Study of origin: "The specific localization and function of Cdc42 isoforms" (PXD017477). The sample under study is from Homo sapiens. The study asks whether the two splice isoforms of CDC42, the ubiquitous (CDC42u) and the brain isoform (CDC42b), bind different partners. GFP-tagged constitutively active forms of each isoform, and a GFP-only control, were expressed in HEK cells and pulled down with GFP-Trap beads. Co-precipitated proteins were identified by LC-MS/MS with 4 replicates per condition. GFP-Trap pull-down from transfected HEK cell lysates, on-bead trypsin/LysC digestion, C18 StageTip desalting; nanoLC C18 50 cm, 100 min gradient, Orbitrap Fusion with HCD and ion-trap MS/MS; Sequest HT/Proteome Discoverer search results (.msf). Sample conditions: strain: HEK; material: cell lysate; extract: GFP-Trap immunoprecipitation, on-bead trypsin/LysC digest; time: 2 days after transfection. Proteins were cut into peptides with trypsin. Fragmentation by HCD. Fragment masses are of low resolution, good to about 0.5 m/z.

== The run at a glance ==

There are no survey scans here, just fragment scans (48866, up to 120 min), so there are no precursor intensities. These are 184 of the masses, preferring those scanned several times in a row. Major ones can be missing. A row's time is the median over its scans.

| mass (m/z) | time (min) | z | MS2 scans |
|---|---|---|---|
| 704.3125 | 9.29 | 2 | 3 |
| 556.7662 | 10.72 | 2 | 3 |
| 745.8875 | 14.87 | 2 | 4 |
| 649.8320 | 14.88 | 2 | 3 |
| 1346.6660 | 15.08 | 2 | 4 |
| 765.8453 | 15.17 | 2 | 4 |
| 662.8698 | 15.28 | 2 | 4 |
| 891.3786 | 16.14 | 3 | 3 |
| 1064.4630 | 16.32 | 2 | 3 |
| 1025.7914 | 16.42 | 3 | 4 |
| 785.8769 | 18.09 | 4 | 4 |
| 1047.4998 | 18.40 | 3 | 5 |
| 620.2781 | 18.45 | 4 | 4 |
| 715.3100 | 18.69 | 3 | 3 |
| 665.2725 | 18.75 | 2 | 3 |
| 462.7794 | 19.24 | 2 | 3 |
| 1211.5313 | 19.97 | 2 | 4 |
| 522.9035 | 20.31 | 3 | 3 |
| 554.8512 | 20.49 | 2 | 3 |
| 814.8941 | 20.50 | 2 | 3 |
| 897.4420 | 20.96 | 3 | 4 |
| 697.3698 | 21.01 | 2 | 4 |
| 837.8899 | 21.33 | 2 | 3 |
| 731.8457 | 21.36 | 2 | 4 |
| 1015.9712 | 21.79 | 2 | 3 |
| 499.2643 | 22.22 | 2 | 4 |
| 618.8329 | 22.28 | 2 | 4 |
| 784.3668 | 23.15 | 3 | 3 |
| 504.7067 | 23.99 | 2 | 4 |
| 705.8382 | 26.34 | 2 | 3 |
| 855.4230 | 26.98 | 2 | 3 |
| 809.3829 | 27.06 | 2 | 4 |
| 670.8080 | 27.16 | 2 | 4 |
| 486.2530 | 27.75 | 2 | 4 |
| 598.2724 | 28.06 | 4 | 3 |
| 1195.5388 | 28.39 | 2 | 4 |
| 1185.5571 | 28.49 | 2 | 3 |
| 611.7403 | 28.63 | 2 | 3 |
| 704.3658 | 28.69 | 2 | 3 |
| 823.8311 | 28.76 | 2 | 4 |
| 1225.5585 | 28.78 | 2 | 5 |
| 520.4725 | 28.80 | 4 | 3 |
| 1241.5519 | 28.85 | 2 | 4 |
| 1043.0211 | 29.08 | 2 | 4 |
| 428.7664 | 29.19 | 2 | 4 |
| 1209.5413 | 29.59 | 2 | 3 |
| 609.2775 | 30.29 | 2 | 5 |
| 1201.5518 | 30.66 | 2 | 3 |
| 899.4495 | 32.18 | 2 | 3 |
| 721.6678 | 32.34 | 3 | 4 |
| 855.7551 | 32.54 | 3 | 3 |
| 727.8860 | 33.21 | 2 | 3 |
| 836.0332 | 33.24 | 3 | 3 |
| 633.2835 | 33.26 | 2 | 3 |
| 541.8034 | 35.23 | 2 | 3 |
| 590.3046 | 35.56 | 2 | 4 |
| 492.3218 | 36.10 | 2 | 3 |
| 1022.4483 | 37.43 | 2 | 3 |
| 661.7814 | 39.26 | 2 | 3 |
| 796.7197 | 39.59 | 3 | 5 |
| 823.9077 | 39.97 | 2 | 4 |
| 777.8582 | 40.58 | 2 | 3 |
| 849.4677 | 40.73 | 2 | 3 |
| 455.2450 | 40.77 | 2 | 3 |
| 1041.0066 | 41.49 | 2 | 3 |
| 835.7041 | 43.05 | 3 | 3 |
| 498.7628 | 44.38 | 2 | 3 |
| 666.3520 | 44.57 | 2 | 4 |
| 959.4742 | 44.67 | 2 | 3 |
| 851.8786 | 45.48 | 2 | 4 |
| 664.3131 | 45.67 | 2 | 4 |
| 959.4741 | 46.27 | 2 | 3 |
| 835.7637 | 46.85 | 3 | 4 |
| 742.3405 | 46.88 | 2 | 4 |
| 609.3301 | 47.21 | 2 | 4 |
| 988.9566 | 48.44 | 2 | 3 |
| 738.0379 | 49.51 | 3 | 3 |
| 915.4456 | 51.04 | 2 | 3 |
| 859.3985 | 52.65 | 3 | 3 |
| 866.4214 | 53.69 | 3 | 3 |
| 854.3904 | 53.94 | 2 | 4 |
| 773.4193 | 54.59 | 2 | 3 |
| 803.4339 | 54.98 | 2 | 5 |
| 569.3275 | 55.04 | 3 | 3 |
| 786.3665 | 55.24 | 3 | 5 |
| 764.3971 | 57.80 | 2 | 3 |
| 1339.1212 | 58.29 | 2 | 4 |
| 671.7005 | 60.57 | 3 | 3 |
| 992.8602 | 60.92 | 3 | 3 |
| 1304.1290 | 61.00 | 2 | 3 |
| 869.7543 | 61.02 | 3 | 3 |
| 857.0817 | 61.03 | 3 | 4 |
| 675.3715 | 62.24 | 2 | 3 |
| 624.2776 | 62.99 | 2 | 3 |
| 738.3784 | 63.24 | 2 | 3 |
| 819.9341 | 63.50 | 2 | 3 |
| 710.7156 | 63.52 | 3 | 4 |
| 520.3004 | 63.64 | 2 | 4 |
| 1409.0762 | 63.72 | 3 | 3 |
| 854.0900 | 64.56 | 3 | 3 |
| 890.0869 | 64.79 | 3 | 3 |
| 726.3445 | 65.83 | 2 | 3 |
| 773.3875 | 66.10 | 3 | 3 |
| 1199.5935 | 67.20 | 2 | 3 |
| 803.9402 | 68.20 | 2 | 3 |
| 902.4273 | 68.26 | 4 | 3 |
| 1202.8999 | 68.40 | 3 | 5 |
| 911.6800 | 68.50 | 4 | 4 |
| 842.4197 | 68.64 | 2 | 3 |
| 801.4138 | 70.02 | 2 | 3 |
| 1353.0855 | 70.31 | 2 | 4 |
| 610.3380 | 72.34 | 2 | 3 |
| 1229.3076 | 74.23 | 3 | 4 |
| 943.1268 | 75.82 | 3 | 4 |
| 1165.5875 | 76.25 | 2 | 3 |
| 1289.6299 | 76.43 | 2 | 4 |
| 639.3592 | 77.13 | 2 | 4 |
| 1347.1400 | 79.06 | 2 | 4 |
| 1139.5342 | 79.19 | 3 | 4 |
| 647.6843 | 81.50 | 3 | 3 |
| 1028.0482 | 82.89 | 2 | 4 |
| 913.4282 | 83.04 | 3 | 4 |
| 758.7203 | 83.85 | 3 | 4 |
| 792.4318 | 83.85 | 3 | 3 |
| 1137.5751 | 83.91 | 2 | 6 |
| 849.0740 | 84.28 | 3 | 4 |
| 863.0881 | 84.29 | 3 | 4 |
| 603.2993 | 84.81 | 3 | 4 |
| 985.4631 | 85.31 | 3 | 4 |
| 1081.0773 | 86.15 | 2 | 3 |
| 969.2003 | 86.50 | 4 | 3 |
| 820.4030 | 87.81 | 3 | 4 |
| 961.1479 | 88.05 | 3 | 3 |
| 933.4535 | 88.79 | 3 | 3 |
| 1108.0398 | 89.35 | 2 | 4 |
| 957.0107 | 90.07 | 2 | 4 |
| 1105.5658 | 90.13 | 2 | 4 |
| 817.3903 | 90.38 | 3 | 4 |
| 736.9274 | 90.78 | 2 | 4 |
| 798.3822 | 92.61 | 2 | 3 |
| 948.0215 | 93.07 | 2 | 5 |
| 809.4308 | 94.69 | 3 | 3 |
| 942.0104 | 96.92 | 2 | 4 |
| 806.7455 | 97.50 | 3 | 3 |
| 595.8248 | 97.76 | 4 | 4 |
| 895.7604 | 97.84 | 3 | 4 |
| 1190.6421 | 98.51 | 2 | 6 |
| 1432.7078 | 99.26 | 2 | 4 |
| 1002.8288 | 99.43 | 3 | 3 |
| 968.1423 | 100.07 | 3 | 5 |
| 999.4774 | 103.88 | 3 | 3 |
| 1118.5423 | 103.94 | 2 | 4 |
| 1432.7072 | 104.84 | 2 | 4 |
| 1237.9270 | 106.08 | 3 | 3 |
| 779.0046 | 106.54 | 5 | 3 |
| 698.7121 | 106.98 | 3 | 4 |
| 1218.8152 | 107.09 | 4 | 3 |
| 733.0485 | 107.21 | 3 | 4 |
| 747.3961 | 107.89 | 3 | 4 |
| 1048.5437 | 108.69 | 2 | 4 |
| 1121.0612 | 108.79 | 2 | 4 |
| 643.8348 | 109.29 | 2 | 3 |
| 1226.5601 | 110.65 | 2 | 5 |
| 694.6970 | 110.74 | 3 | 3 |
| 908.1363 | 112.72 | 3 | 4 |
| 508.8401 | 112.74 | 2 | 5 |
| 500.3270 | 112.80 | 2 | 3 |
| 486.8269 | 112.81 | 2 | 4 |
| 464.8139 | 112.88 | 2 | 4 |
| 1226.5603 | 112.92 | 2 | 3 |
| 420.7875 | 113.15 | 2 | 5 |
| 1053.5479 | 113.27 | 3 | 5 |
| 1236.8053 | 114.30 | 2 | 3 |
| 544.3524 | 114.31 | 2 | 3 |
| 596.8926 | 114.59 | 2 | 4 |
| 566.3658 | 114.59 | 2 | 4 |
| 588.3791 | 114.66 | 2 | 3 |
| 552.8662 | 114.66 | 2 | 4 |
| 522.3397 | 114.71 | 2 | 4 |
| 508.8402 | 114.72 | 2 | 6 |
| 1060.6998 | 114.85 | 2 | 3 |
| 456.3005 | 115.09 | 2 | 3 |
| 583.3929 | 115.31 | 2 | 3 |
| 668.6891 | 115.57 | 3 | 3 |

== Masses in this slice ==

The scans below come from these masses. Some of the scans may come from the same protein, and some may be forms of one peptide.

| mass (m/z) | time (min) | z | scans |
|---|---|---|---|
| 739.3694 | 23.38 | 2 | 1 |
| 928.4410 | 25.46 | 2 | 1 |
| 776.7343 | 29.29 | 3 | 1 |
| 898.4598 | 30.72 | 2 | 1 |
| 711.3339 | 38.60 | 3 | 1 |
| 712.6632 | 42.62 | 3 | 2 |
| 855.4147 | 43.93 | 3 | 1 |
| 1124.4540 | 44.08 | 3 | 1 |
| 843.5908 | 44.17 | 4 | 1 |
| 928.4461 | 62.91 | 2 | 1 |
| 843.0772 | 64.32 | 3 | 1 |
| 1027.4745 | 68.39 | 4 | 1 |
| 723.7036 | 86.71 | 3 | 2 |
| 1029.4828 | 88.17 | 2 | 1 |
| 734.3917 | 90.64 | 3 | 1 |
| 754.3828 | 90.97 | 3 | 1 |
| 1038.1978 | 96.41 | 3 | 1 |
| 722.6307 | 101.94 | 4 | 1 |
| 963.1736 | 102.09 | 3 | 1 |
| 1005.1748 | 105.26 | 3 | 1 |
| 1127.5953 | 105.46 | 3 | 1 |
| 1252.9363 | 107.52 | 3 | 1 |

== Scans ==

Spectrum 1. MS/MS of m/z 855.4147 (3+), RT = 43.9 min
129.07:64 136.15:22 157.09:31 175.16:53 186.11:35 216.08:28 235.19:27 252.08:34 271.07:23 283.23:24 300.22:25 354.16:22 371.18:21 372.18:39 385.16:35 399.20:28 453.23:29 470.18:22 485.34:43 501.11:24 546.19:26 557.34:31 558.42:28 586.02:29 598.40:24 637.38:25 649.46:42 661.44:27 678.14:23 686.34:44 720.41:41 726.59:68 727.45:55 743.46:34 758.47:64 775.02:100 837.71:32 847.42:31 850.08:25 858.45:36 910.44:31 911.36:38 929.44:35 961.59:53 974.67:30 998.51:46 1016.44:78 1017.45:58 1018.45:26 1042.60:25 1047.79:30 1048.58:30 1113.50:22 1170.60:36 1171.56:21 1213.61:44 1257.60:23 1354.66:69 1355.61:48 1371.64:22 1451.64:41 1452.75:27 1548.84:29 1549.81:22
Ranked matches:
1. GVNTVFHCASPPPSSNNKELFYR [0.90]
Source protein: Sterol-4-alpha-carboxylate 3-dehydrogenase, decarboxylating (NSDHL, Q15738)
Peak annotations: 175.16: y1 +R, 485.34: y3 +FY, 598.40: y4 +L, 1170.60: y9, 586.02: y9++, 1257.60: y10 +S, 1354.66: y11 +P, 678.14: y11++, 1451.64: y12 +P, 726.59: y12++, 1548.84: y13 +P, 775.02: y13++, 546.19: y14+++ +S, 1047.79: y18++, 157.09: b2 +GV, 271.07: b3 +N, 372.18: b4 +T, 858.45: b8, 929.44: b9 +A, 1016.44: b10 +S, 1113.50: b11 +P, 557.34: b11++, 354.16: b4-H2O, 453.23: b5-H2O, 910.44: b18-H2O++, 129.07: a2, 136.15: imm. Y, 1017.45: b10 M+1, 1171.56: y9 M+1, 1355.61: y11 M+1, 1452.75: y12 M+1, 1549.81: y13 M+1

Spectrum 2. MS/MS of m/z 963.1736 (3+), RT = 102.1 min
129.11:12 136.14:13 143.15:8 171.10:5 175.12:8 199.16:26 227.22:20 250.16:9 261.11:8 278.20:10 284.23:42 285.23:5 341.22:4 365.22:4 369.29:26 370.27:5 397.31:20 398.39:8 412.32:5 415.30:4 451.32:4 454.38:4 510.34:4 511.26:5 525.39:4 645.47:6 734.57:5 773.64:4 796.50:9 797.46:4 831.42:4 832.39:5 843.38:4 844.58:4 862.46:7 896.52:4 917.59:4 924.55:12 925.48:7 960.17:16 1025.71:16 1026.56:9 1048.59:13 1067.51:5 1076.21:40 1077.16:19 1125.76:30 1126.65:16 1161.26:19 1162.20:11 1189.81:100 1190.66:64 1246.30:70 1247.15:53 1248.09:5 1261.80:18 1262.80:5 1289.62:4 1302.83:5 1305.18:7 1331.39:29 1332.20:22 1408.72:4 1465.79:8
Ranked matches:
1. LIGIIGAVTMAGIMAADRSESPSLTQER [0.99]
Source protein: Fanconi anemia group D2 protein (FANCD2, Q9BXW9)
Peak annotations: 175.12: y1 +R, 917.59: y8, 1289.62: y11 +RSE, 645.47: y11++, 924.55: y17++, 960.17: y18++ +A, 1025.71: y19++ +M, 1076.21: y20++ +T, 1125.76: y21++ +V, 1161.26: y22++ +A, 1189.81: y23++ +G, 1246.30: y24++ +I, 1302.83: y25++ +I, 1331.39: y26++ +G, 227.22: b2 +LI, 284.23: b3 +G, 397.31: b4 +I, 510.34: b5 +I, 415.30: y3-NH3, 1465.79: b16-H2O, 199.16: a2, 369.29: a4 or b8++

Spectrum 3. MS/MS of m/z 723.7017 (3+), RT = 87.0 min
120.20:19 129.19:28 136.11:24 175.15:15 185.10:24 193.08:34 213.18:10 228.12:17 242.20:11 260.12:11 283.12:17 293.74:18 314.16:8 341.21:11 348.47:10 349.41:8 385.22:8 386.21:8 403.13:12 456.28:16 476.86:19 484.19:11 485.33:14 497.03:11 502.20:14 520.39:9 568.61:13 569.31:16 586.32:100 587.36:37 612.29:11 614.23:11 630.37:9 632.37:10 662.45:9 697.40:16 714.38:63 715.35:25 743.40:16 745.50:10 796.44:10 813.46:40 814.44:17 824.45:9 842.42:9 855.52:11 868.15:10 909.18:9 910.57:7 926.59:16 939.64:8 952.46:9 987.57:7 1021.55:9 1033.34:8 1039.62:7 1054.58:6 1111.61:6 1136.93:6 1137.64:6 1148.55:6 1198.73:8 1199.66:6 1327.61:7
Ranked matches: unknown

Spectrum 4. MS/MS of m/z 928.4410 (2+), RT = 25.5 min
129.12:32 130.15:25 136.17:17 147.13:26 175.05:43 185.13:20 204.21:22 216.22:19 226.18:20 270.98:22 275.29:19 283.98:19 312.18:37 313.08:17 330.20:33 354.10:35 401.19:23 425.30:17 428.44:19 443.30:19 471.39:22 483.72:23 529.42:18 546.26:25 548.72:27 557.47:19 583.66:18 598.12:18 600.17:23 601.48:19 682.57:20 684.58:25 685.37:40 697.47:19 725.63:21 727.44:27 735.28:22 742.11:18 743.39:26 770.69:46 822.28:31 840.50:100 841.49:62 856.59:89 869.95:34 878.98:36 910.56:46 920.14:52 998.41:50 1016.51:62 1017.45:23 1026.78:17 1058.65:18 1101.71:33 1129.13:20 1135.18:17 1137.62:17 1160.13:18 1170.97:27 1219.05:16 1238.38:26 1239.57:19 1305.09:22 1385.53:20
Relative to scan 1, the neutral mass is about 708.35 Da lighter. The peaks in common include scan 1's b3, b10 and b11++. Shifted by that mass: that scan's y12 to 743.39 (y7 here), y13 to 840.50 (y8 here).
Ranked matches:
1. GVNTVFHCASPPPSSNNK [0.90]
Source protein: Sterol-4-alpha-carboxylate 3-dehydrogenase, decarboxylating (NSDHL, Q15738)
Peak annotations: 147.13: y1 +K, 743.39: y7, 840.50: y8 +P, 998.41: y10 +AS, 1101.71: y11 +C, 1238.38: y12 +H, 1385.53: y13 +F, 270.98: b3 +GVN, 471.39: b5 +TV, 1016.51: b10, 557.47: b11++ +P, 354.10: b4-H2O, 600.17: b6-H2O, 601.48: b6-NH3, 129.12: a2, 443.30: a5, 727.44: a7, 841.49: y8 M+1, 1017.45: b10 M+1, 1239.57: y12 M+1

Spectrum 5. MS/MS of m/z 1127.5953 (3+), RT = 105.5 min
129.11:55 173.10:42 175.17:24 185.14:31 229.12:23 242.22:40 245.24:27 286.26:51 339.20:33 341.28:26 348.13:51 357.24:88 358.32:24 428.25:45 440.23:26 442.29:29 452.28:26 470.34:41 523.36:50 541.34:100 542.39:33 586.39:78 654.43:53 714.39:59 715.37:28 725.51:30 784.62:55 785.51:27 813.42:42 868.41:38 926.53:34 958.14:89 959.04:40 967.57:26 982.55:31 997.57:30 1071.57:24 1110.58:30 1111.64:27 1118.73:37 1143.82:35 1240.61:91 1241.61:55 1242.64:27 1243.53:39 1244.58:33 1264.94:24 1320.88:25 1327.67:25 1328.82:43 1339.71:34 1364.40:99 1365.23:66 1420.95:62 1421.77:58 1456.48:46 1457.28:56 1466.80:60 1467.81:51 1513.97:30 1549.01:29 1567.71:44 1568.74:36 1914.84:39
Ranked matches:
1. TALALAIAQELGSKVPFCPMVGSEVYSTEIKK [0.90]
Source protein: RuvB-like 1 (RUVBL1, Q9Y265)
Peak annotations: 868.41: y7, 967.57: y8 +V, 1240.61: y11 +GSE, 1339.71: y12 +V, 1567.71: y14 +PM, 784.62: y14++, 1914.84: y17 +PFC, 958.14: y17++, 1143.82: y21++, 1264.94: y23++ +EL, 1328.82: y24++ +Q, 1364.40: y25++ +A, 1420.95: y26++ +I, 1456.48: y27++ +A, 173.10: b2 +TA, 286.26: b3 +L, 357.24: b4 +A, 470.34: b5 +L, 541.34: b6 +A, 654.43: b7 +I, 725.51: b8 +A, 982.55: b10 +QE, 1466.80: b15, 129.11: y1-H2O, 339.20: b4-H2O, 452.28: b5-H2O, 523.36: b6-H2O, 442.29: a5, 1071.57: y19++ or b21++, 358.32: b4 M+1, 542.39: b6 M+1, 1241.61: y11 M+1, 1467.81: b15 M+1, 1568.74: y14 M+1

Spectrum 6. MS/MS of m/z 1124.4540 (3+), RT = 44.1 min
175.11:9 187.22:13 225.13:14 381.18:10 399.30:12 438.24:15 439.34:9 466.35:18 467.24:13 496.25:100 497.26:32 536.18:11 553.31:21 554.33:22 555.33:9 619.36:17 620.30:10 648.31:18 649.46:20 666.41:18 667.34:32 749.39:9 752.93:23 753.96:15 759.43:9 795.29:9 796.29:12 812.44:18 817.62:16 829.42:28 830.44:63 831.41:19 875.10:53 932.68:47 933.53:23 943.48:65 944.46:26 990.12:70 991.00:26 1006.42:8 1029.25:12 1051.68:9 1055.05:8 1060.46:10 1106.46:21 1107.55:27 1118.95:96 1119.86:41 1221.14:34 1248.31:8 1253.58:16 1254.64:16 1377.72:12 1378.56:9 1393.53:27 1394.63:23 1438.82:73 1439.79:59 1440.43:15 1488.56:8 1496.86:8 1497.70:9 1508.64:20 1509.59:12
Ranked matches:
1. SHRDPFFGGMTRDEDDDEEEEEEGGSWGR [0.99]
Source protein: HCLS1-associated protein X-1 (HAX1, O00165)
Peak annotations: 175.11: y1 +R, 619.36: y6, 1006.42: y9 +EEE, 1393.53: y12 +EEE, 1508.64: y13 +D, 812.44: y14++ +D, 1438.82: y25++, 225.13: b2 +SH, 381.18: b3 +R, 496.25: b4 +D, 752.93: b13++, 817.62: b14++ +E, 875.10: b15++ +D, 932.68: b16++ +D, 990.12: b17++ +D, 1248.31: b21++, 497.26: b4 M+1, 1394.63: y12 M+1, 1509.59: y13 M+1

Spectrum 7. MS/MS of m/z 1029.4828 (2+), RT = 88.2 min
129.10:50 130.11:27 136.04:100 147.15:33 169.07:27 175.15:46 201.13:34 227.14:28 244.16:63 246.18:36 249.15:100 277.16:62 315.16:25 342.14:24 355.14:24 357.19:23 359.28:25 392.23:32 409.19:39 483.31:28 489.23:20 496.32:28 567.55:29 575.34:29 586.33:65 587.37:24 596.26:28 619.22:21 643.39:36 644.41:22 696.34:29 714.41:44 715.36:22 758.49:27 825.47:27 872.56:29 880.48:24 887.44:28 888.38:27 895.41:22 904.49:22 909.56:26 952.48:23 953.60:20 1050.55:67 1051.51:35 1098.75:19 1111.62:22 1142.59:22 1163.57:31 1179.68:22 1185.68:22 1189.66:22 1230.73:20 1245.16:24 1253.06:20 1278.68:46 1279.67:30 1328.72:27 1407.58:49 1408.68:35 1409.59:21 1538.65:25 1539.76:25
Ranked matches:
1. YLDQMEDLYEDFHIVK [0.99]
Source protein: ATPase GET3 (GET3, O43681)
Peak annotations: 147.15: y1 +K, 246.18: y2 +V, 359.28: y3 +I, 496.32: y4 +H, 643.39: y5 +F, 758.49: y6 +D, 887.44: y7 +E, 1050.55: y8 +Y, 1163.57: y9 +L, 1278.68: y10 +D, 1407.58: y11 +E, 1538.65: y12 +M, 277.16: b2 +YL, 392.23: b3 +D, 895.41: b7, 129.10: y1-H2O, 342.14: y3-NH3, 249.15: a2, 1051.51: y8 M+1, 1279.67: y10 M+1, 1408.68: y11 M+1, 1539.76: y12 M+1

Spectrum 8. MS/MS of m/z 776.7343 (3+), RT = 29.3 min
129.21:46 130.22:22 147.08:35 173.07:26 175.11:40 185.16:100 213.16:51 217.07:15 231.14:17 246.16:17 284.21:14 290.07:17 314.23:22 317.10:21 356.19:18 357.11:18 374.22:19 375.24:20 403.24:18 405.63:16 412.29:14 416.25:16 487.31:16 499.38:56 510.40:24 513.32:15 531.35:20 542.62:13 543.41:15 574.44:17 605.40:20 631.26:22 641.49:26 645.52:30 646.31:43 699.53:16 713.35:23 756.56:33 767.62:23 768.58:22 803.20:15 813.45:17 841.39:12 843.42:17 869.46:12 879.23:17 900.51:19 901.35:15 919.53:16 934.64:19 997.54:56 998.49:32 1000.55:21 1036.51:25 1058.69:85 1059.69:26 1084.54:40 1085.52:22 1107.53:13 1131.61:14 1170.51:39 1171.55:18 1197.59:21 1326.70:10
Ranked matches:
1. VITEEMNGKEISPGSGPGEIRK [0.99]
Source protein: Band 4.1-like protein 2 (EPB41L2, O43491)
Peak annotations: 147.08: y1 +K, 416.25: y3 +IR, 699.53: y6 +PGE, 843.42: y8 +SG, 900.51: y9 +G, 997.54: y10 +P, 499.38: y10++, 1084.54: y11 +S, 1197.59: y12 +I, 1326.70: y13 +E, 813.45: y16++ +NGK, 879.23: y17++ +M, 1058.69: y20++ +TEE, 213.16: b2 +VI, 314.23: b3 +T, 1131.61: b10, 934.64: y18-H2O++, 185.16: a2, 542.62: y11++ or y16+++, 756.56: y15++ or y7, 998.49: y10 M+1, 1085.52: y11 M+1

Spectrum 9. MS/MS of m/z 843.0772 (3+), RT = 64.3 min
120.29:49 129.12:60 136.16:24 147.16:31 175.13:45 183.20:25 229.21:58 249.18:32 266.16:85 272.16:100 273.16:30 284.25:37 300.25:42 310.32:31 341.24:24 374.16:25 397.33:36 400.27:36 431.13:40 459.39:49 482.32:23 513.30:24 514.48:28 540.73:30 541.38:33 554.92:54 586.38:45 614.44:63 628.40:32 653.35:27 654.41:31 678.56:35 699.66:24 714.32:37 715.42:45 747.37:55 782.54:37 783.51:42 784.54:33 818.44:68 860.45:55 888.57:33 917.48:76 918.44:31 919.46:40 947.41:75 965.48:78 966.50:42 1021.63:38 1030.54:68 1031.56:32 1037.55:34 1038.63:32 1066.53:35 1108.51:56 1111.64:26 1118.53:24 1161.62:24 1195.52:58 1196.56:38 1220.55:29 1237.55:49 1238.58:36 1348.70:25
Ranked matches:
1. HQPANAQIGLMEGNTFCTTLQPR [0.90]
Source protein: Transformation/transcription domain-associated protein (TRRAP, Q9Y4A5)
Peak annotations: 175.13: y1 +R, 272.16: y2 +P, 400.27: y3 +Q, 513.30: y4 +L, 614.44: y5 +T, 715.42: y6 +T, 818.44: y7 +C, 965.48: y8 +F, 1066.53: y9 +T, 1237.55: y11 +GN, 1195.52: y22++, 266.16: b2 +HQ, 310.32: b6++, 747.37: b7 +Q, 374.16: b7++, 860.45: b8 +I, 917.48: b9 +G, 459.39: b9++, 1030.54: b10 +L, 1161.62: b11 +M, 1220.55: y11-NH3, 1348.70: y12-H2O, 120.29: imm. F, 918.44: b9 M+1, 966.50: y8 M+1, 1031.56: b10 M+1, 1238.58: y11 M+1

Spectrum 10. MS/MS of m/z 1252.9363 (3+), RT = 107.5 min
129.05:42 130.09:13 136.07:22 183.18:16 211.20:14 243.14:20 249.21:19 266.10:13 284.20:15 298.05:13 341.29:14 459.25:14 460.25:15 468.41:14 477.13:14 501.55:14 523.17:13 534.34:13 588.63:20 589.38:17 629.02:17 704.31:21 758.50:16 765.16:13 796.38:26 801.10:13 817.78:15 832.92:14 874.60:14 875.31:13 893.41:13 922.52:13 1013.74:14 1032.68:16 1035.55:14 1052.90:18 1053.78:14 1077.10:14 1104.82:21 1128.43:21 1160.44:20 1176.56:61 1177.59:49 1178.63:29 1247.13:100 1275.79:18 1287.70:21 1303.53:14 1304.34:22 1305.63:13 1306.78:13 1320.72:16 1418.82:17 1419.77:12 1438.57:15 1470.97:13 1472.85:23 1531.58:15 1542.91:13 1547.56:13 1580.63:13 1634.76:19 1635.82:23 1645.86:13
Ranked matches:
1. QHN[+0.9840]GNLEEIDGLLDCPIFLTDLEPGEKLESMSAK [0.55]
2. QHNGNLEEIDGLLDCPIFLTDLEPGEKLESMSAK selected as M+1 [0.20]
3. QHNGN[+0.9840]LEEIDGLLDCPIFLTDLEPGEKLESMSAK [0.15]
Source protein: Fanconi anemia group D2 protein (FANCD2, Q9BXW9)
Peak annotations for the first candidate: 523.17: y5, 765.16: y7 +LE, 893.41: y8 +K, 1176.56: y11 +PGE, 1305.63: y12 +E, 1418.82: y13 +L, 1634.76: y15 +TD, 874.60: y16++ +L, 1104.82: y20++, 266.10: b2 +QH, 129.05: y1-H2O, 1287.70: y12-H2O, 1531.58: b14-H2O, 875.31: b16++ or y8-H2O, 1052.90: y19++ or b19-H2O++, 1303.53: b12-H2O or y24++, 1247.13: prec-H2O+++, 1177.59: y11 M+1, 1306.78: y12 M+1, 1419.77: y13 M+1

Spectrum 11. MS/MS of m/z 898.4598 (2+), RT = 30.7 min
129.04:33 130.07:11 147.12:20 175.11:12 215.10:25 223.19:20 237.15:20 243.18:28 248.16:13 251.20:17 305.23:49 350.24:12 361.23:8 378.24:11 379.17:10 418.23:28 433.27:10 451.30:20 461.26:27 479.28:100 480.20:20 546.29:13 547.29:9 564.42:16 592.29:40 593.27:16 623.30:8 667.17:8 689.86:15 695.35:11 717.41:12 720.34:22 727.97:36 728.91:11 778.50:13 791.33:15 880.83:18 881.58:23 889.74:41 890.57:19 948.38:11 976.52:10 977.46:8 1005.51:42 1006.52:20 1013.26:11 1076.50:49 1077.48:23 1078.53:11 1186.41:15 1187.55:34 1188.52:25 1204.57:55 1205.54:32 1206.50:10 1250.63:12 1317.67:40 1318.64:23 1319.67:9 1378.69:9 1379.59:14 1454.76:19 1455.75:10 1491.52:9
Ranked matches:
1. EIVHIQAGQCGNQIGTK [0.90]
Source protein: Tubulin beta-6 chain (TUBB6, Q9BUF5)
Peak annotations: 147.12: y1 +K, 248.16: y2 +T, 305.23: y3 +G, 418.23: y4 +I, 546.29: y5 +Q, 717.41: y7 +GN, 948.38: y9 +QC, 1005.51: y10 +G, 1076.50: y11 +A, 1204.57: y12 +Q, 1317.67: y13 +I, 1454.76: y14 +H, 727.97: y14++, 243.18: b2 +EI, 479.28: b4 +VH, 592.29: b5 +I, 720.34: b6 +Q, 791.33: b7 +A, 976.52: b9 +GQ, 1250.63: b12 +CGN, 1378.69: b13 +Q, 689.86: b13++, 129.04: y1-H2O, 1187.55: y12-NH3, 461.26: b4-H2O, 215.10: a2, 451.30: a4, 564.42: a5, 889.74: prec-H2O++, 480.20: b4 M+1, 593.27: b5 M+1, 977.46: b9 M+1, 1006.52: y10 M+1, 1077.48: y11 M+1, 1188.52: y12-NH3 M+1, 1205.54: y12 M+1, 1318.64: y13 M+1, 1455.75: y14 M+1

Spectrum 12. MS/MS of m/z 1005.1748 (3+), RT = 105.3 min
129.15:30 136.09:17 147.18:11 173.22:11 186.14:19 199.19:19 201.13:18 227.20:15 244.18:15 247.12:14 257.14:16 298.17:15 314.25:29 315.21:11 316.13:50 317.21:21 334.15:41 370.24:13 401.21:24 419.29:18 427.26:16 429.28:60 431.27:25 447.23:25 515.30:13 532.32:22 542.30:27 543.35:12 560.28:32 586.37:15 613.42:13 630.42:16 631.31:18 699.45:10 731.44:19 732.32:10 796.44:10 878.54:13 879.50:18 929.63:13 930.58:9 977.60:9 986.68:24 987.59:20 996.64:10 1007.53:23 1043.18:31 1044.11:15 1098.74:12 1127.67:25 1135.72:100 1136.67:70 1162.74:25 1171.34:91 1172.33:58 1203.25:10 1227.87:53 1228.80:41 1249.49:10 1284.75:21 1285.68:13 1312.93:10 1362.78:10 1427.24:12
Ranked matches:
1. MDSLLIAGQINTYCQNIKEFTAQNLGK [0.90]
Source protein: Eukaryotic translation initiation factor 3 subunit H (EIF3H, O15372)
Peak annotations: 147.18: y1 +K, 317.21: y3 +LG, 431.27: y4 +N, 630.42: y6 +AQ, 731.44: y7 +T, 878.54: y8 +F, 1007.53: y9 +E, 1362.78: y12 +NIK, 586.37: y15+++ +YCQ, 986.68: y17++ +NT, 1043.18: y18++ +I, 1171.34: y21++ +AGQ, 1227.87: y22++ +I, 247.12: b2 +MD, 334.15: b3 +S, 447.23: b4 +L, 560.28: b5 +L, 129.15: y1-H2O, 186.14: y2-H2O, 977.60: y17-H2O++, 316.13: b3-H2O, 429.28: b4-H2O, 532.32: a5 or y14+++, 542.30: b5-H2O or y5-NH3, 929.63: y16++ or b9, 1135.72: y10 or y20++, 136.09: imm. Y, 732.32: y7 M+1

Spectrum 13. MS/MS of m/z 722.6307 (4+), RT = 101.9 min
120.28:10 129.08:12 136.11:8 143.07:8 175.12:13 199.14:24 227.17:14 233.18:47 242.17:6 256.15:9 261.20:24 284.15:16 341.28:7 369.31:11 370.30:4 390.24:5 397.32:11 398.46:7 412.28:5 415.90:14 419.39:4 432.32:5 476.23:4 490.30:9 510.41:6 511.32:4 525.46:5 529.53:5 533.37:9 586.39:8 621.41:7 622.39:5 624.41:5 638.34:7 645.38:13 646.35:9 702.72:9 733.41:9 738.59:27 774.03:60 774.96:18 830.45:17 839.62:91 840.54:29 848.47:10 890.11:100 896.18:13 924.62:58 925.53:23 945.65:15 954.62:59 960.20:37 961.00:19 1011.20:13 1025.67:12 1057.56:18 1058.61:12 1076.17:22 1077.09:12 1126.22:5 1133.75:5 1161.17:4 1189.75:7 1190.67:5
Same neutral mass as scan 2, in a different charge state and at about the same time. Recurring here: scan 2's y1, y11++, y17++, y18++, y19++, y20++, y22++ and y23++.
Ranked matches:
1. LIGIIGAVTMAGIMAADRSESPSLTQER [0.99]
Source protein: Fanconi anemia group D2 protein (FANCD2, Q9BXW9)
Peak annotations: 175.12: y1 +R, 432.32: y3 +QE, 533.37: y4 +T, 733.41: y6 +SL, 830.45: y7 +P, 415.90: y7++, 1133.75: y10 +SES, 645.38: y11++ +R, 738.59: y13++ +AD, 774.03: y14++ +A, 839.62: y15++ +M, 896.18: y16++ +I, 924.62: y17++ +G, 960.20: y18++ +A, 1025.67: y19++ +M, 1076.17: y20++ +T, 1161.17: y22++ +AV, 1189.75: y23++ +G, 227.17: b2 +LI, 284.15: b3 +G, 397.32: b4 +I, 510.41: b5 +I, 638.34: b7 +GA, 256.15: a3, 199.14: a2 or b4++, 369.31: a4 or b8++

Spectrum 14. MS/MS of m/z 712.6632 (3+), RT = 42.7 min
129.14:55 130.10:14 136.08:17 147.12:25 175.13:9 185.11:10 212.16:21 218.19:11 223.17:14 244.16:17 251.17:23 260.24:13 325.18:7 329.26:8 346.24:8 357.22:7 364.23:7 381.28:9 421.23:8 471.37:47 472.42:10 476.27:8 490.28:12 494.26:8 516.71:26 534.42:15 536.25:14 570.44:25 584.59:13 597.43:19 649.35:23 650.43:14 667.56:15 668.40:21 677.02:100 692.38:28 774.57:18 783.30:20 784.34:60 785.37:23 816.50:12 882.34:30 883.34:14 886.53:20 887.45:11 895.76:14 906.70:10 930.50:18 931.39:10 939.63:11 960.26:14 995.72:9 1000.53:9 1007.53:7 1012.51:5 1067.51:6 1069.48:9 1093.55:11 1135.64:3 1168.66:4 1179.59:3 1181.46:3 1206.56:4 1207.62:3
Ranked matches:
1. KYEDIC[+31.9898]PSTHNMDVPNIK [0.40]
Source protein: Eukaryotic translation initiation factor 5A-1 (EIF5A, P63241) (or a close relative), if the peptide is right
Peak annotations: 147.12: y1 +K, 260.24: y2 +I, 471.37: y4 +PN, 570.44: y5 +V, 816.50: y7 +MD, 930.50: y8 +N, 1067.51: y9 +H, 1168.66: y10 +T, 677.02: y12++ +PS, 421.23: b3 +KYE, 536.25: b4 +D, 649.35: b5 +I, 325.18: b5++, 784.34: b6 +C[+31.9898], 1069.48: b9 +PST, 1206.56: b10 +H, 882.34: b15++, 129.14: y1-H2O, 357.22: y3-NH3, 534.42: y9++ or y14+++, 995.72: b17++ or y17-H2O++, 136.08: imm. Y, 472.42: y4 M+1, 785.37: b6 M+1, 931.39: y8 M+1, 1207.62: b10 M+1

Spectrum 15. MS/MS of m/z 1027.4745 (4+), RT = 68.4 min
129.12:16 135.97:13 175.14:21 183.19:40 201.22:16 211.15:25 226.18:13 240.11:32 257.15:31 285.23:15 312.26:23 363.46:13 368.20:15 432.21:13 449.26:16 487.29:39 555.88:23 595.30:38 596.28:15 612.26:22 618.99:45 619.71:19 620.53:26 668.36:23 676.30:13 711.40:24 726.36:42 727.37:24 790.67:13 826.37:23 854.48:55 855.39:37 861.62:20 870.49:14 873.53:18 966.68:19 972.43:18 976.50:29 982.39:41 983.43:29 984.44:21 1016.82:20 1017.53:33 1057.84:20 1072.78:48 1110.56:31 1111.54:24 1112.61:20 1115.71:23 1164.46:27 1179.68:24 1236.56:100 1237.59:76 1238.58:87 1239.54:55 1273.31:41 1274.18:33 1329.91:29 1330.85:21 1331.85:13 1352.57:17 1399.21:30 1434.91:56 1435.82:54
Ranked matches:
1. RGSMYMQQQQPLLSTQDFNMAADIDPQNADVYHHR selected as M+1 [0.60]
2. RGSMYMQQQQPLLSTQDFN(+0.98)MAADIDPQNADVYHHR [0.15]
Source protein: Mitochondrial import receptor subunit TOM70 (TOMM70, O94826), if the peptide is right
Peak annotations for the first candidate: 175.14: y1 +R, 312.26: y2 +H, 449.26: y3 +H, 612.26: y4 +Y, 711.40: y5 +V, 1236.56: y10, 618.99: y10++, 676.30: y11++ +D, 790.67: y13++ +DI, 861.62: y15++ +AA, 1057.84: y18++ +FNM, 1273.31: y22++, 1329.91: y23++ +L, 1434.91: y25++ +PL, 432.21: b4, 595.30: b5 +Y, 726.36: b6 +M, 854.48: b7 +Q, 982.39: b8 +Q, 1110.56: b9 +Q, 555.88: b9++, 1238.58: b10 +Q, 619.71: b10++, 668.36: b11++ +P, 129.12: a1, 826.37: y6 or a7, 135.97: imm. Y, 596.28: b5 M+1, 727.37: b6 M+1, 855.39: b7 M+1, 983.43: b8 M+1, 1111.54: b9 M+1, 1237.59: y10 M+1, 1239.54: b10 M+1

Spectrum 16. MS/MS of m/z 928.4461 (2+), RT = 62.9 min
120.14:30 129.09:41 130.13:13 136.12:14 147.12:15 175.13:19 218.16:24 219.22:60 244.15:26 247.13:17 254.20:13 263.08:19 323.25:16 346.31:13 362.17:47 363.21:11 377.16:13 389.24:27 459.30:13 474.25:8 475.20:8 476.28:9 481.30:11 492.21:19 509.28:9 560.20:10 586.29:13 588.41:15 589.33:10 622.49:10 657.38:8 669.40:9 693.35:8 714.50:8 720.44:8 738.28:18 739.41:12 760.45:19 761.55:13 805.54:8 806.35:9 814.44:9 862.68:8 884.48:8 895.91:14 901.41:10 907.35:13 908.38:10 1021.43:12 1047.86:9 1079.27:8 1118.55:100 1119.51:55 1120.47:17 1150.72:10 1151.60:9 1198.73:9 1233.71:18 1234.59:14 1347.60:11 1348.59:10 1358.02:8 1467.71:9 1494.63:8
Ranked matches:
1. FVDFNDPNFGDELKAK [0.99]
Source protein: Transformation/transcription domain-associated protein (TRRAP, Q9Y4A5)
Peak annotations: 147.12: y1 +K, 218.16: y2 +A, 346.31: y3 +K, 459.30: y4 +L, 588.41: y5 +E, 760.45: y7 +GD, 907.35: y8 +F, 1021.43: y9 +N, 1118.55: y10 +P, 1233.71: y11 +D, 1347.60: y12 +N, 1494.63: y13 +F, 805.54: y14++ +D, 247.13: b2 +FV, 362.17: b3 +D, 509.28: b4 +F, 738.28: b6 +ND, 129.09: y1-H2O, 720.44: b6-H2O, 219.22: a2, 481.30: a4, 363.21: b3 M+1, 908.38: y8 M+1, 1119.51: y10 M+1, 1234.59: y11 M+1, 1348.59: y12 M+1

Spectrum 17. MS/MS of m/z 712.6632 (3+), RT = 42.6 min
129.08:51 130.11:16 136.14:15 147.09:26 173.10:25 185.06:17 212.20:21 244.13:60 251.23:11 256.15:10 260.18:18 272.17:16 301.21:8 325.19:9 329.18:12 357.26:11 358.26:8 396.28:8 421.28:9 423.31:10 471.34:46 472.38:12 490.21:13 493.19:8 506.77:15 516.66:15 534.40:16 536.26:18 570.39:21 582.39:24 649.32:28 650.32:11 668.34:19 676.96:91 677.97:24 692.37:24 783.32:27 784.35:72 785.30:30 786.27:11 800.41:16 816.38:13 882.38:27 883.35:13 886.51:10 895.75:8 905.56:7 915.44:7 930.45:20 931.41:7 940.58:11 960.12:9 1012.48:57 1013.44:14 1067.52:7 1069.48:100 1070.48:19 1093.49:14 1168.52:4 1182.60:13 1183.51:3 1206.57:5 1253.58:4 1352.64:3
Ranked matches:
1. KYEDIC[+31.9898]PSTHNMDVPNIK [0.40]
Source protein: Eukaryotic translation initiation factor 5A-1 (EIF5A, P63241) (or a close relative), if the peptide is right
Peak annotations: 147.09: y1 +K, 260.18: y2 +I, 471.34: y4 +PN, 570.39: y5 +V, 816.38: y7 +MD, 930.45: y8 +N, 1067.52: y9 +H, 1168.52: y10 +T, 1352.64: y12 +PS, 676.96: y12++, 421.28: b3 +KYE, 536.26: b4 +D, 649.32: b5 +I, 325.19: b5++, 784.35: b6 +C[+31.9898], 1069.48: b9 +PST, 1206.57: b10 +H, 129.08: y1-H2O, 357.26: y3-NH3, 534.40: y9++ or y14+++, 136.14: imm. Y, 472.38: y4 M+1, 650.32: b5 M+1, 785.30: b6 M+1, 931.41: y8 M+1, 1070.48: b9 M+1

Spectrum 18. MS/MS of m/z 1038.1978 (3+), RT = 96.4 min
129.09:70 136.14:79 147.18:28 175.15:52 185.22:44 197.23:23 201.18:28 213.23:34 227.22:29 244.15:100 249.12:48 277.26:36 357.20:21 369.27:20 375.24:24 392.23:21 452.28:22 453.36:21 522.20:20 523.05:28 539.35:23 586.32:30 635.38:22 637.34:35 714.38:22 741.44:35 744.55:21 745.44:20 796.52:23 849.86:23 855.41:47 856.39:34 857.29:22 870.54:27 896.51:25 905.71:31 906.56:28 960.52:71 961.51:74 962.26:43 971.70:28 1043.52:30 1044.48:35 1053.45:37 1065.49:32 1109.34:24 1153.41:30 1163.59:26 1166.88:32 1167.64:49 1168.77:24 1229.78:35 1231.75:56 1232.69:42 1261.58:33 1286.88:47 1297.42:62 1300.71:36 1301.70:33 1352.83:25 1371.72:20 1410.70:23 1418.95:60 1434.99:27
Compared with scan 7, this peptide measures about 1054.62 Da heavier. Recurring here: that scan's b2 and b3. Shifted by that mass: that scan's y2 to 1300.71 (y11 here).
Ranked matches:
1. YLDQMEDLYEDFHIVKLPLLPHEVR [0.99]
Source protein: ATPase GET3 (GET3, O43681)
Peak annotations: 175.15: y1 +R, 637.34: y5, 960.52: y8 +PLL, 1300.71: y11 +VKL, 849.86: y14++ +FHI, 971.70: y16++ +ED, 1053.45: y17++ +Y, 1231.75: y20++ +EDL, 1297.42: y21++ +M, 1418.95: y23++ +DQ, 277.26: b2 +YL, 392.23: b3 +D, 586.32: b9++, 522.20: y4-H2O, 1153.41: b9-H2O, 1229.78: b20-H2O++, 249.12: a2, 136.14: imm. Y, 1301.70: y11 M+1

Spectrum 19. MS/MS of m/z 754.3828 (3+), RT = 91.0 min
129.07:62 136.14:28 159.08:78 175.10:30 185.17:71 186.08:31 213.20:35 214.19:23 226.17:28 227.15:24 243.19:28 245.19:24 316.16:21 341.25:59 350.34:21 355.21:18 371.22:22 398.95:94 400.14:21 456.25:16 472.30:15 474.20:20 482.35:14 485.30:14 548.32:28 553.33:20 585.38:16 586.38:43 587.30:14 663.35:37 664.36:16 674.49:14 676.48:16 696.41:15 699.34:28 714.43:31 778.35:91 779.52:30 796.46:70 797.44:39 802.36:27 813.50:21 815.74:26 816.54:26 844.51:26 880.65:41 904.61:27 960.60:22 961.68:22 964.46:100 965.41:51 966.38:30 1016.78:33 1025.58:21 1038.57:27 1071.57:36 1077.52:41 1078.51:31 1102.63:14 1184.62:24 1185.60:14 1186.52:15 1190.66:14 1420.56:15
Ranked matches:
1. LVQLGMAKDDILWDDMLER [0.99]
Source protein: Sacsin (SACS, Q9NZJ4)
Peak annotations: 175.10: y1 +R, 548.32: y4 +MLE, 663.35: y5 +D, 778.35: y6 +D, 964.46: y7 +W, 1077.52: y8 +L, 1190.66: y9 +I, 1420.56: y11 +DD, 904.61: y15++, 213.20: b2 +LV, 341.25: b3 +Q, 1071.57: b10, 1184.62: b11 +I, 696.41: b7-NH3, 185.17: a2, 813.50: a8, 159.08: imm. W, 664.36: y5 M+1, 779.52: y6 M+1, 965.41: y7 M+1, 1078.51: y8 M+1, 1185.60: b11 M+1

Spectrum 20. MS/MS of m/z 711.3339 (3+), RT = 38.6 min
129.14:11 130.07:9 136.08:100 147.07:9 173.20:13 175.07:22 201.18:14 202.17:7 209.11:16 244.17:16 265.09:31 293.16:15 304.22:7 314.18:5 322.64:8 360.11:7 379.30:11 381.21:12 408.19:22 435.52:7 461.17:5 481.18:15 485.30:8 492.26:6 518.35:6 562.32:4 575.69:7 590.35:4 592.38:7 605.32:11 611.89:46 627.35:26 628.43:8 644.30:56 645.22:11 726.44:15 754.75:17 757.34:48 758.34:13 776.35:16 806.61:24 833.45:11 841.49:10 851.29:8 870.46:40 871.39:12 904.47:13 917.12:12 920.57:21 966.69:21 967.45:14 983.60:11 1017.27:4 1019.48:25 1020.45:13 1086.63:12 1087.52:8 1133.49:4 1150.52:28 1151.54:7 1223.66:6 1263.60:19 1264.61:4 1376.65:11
Ranked matches:
1. YEDICPSTHNMDVPNIKR [0.90]
Source protein: Eukaryotic translation initiation factor 5A-1 (EIF5A, P63241) (or a close relative)
Peak annotations: 175.07: y1 +R, 627.35: y5, 314.18: y5++, 726.44: y6 +V, 841.49: y7 +D, 1086.63: y9 +NM, 1223.66: y10 +H, 611.89: y10++, 754.75: y13++ +PST, 806.61: y14++ +C, 575.69: y15+++ +I, 920.57: y16++ +D, 293.16: b2 +YE, 147.07: b2++, 408.19: b3 +D, 265.09: a2, 136.08: imm. Y, 628.43: y5 M+1, 1087.52: y9 M+1

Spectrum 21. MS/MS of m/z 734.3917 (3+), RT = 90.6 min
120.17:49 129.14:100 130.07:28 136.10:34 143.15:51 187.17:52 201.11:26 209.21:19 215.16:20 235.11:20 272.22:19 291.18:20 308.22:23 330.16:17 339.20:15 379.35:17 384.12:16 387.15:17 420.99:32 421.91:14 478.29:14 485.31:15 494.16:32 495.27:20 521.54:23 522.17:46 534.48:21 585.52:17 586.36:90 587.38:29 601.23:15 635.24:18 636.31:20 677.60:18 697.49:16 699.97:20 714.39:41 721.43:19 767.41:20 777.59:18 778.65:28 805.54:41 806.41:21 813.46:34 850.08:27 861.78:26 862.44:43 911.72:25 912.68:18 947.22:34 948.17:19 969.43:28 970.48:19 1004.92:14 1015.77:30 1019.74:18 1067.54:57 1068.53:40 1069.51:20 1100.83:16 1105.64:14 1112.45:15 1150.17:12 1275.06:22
Ranked matches: unknown

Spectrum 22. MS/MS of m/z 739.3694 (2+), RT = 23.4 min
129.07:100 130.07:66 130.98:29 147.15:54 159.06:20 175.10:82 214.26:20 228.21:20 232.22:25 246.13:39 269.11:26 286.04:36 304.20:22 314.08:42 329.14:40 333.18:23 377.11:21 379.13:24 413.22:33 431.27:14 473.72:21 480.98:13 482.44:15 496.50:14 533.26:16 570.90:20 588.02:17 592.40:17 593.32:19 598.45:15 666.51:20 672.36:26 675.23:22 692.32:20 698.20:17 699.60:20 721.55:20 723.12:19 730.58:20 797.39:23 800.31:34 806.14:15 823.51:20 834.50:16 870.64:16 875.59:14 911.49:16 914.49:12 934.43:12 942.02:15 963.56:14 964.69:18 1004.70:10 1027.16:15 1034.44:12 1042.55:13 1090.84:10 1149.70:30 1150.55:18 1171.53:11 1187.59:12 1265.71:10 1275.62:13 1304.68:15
Ranked matches:
1. GRDWYQQQLQR [0.98]
Source protein: Suppressor APC domain-containing protein 2 (SAPCD2, Q86UD0)
Peak annotations: 175.10: y1 +R, 672.36: y5, 800.31: y6 +Q, 963.56: y7 +Y, 482.44: y7++, 1149.70: y8 +W, 214.26: b2 +GR, 329.14: b3 +D, 806.14: b6 +WYQ, 934.43: b7 +Q, 286.04: y2-NH3, 730.58: prec-H2O++, 159.06: imm. W, 1150.55: y8 M+1

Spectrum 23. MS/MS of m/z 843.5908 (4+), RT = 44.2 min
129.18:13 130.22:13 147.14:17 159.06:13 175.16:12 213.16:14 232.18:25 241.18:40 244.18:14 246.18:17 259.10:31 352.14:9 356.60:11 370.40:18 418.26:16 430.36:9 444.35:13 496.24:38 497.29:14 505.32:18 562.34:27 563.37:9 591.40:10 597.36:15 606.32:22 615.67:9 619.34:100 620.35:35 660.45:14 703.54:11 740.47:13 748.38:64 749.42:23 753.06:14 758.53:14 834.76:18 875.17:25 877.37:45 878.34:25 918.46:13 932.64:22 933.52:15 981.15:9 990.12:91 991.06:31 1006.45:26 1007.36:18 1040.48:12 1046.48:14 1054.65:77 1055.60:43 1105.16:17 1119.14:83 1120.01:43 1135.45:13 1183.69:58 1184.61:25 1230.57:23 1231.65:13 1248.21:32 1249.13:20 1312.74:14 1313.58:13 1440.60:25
Same neutral mass as scan 6, at another charge and at about the same time. Recurring here: that scan's b13++, b15++, b16++, b17++, b21++, y1, y6 and y9.
Ranked matches:
1. SHRDPFFGGMTRDEDDDEEEEEEGGSWGR [0.99]
Source protein: HCLS1-associated protein X-1 (HAX1, O00165)
Peak annotations: 175.16: y1 +R, 232.18: y2 +G, 418.26: y3 +W, 505.32: y4 +S, 562.34: y5 +G, 619.34: y6 +G, 748.38: y7 +E, 877.37: y8 +E, 1006.45: y9 +E, 1135.45: y10 +E, 496.24: b4, 740.47: b6 +PF, 444.35: b7++ +F, 753.06: b13++, 875.17: b15++ +ED, 932.64: b16++ +D, 990.12: b17++ +D, 660.45: b17+++, 1054.65: b18++ +E, 703.54: b18+++, 1119.14: b19++ +E, 1183.69: b20++ +E, 1248.21: b21++ +E, 1312.74: b22++ +E, 918.46: b23+++ +E, 981.15: b17-H2O++, 159.06: imm. W, 497.29: b4 M+1, 563.37: y5 M+1, 620.35: y6 M+1, 749.42: y7 M+1, 878.34: y8 M+1, 1007.36: y9 M+1

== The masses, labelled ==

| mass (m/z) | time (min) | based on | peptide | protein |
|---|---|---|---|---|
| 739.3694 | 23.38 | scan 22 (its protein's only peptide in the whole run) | GRDWYQQQLQR | SAPCD2 (rests on one peptide) |
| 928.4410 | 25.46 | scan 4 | GVNTVFHCASPPPSSNNK | NSDHL |
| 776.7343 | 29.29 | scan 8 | VITEEMNGKEISPGSGPGEIRK | EPB41L2 |
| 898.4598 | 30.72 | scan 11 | EIVHIQAGQCGNQIGTK | TUBB6 |
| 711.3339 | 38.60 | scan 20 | YEDICPSTHNMDVPNIKR | EIF5A (or a close relative) |
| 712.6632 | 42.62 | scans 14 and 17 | KYEDIC[+31.9898]PSTHNMDVPNIK (only a guess) | EIF5A (or a close relative), if the peptide is right |
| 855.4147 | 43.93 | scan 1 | GVNTVFHCASPPPSSNNKELFYR | NSDHL |
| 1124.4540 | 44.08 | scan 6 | SHRDPFFGGMTRDEDDDEEEEEEGGSWGR | HAX1 |
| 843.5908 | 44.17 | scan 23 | SHRDPFFGGMTRDEDDDEEEEEEGGSWGR | HAX1 |
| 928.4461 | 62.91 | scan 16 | FVDFNDPNFGDELKAK | TRRAP |
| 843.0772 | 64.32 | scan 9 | HQPANAQIGLMEGNTFCTTLQPR | TRRAP |
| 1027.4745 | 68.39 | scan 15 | RGSMYMQQQQPLLSTQDFNMAADIDPQNADVYHHR selected as M+1 (uncertain) | TOMM70, if the peptide is right |
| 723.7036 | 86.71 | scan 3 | unknown | - |
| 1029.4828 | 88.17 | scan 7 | YLDQMEDLYEDFHIVK | GET3 |
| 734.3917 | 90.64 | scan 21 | unknown | - |
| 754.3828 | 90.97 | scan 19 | LVQLGMAKDDILWDDMLER | SACS |
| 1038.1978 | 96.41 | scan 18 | YLDQMEDLYEDFHIVKLPLLPHEVR | GET3 |
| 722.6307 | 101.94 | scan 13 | LIGIIGAVTMAGIMAADRSESPSLTQER | FANCD2 |
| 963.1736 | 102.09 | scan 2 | LIGIIGAVTMAGIMAADRSESPSLTQER | FANCD2 |
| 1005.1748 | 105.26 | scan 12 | MDSLLIAGQINTYCQNIKEFTAQNLGK | EIF3H |
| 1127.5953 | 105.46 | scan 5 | TALALAIAQELGSKVPFCPMVGSEVYSTEIKK | RUVBL1 |
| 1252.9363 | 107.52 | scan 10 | QHN[+0.9840]GNLEEIDGLLDCPIFLTDLEPGEKLESMSAK (uncertain) | FANCD2 |

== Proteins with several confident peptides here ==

- Scans 1 and 4: 2 peptides of Sterol-4-alpha-carboxylate 3-dehydrogenase, decarboxylating (NSDHL, Q15738). These scans cover residues 97-119 of its 373 residues.
- Scans 2, 10 and 13: 2 peptides of Fanconi anemia group D2 protein (FANCD2, Q9BXW9). These scans cover residues 572-599 and 744-777 of its 1451 residues.
- Scans 7 and 18: 2 peptides of ATPase GET3 (GET3, O43681). These scans cover residues 302-326 of its 348 residues.
- Scans 9 and 16: 2 peptides of Transformation/transcription domain-associated protein (TRRAP, Q9Y4A5). These scans cover residues 1299-1321 and 1756-1771 of its 3859 residues.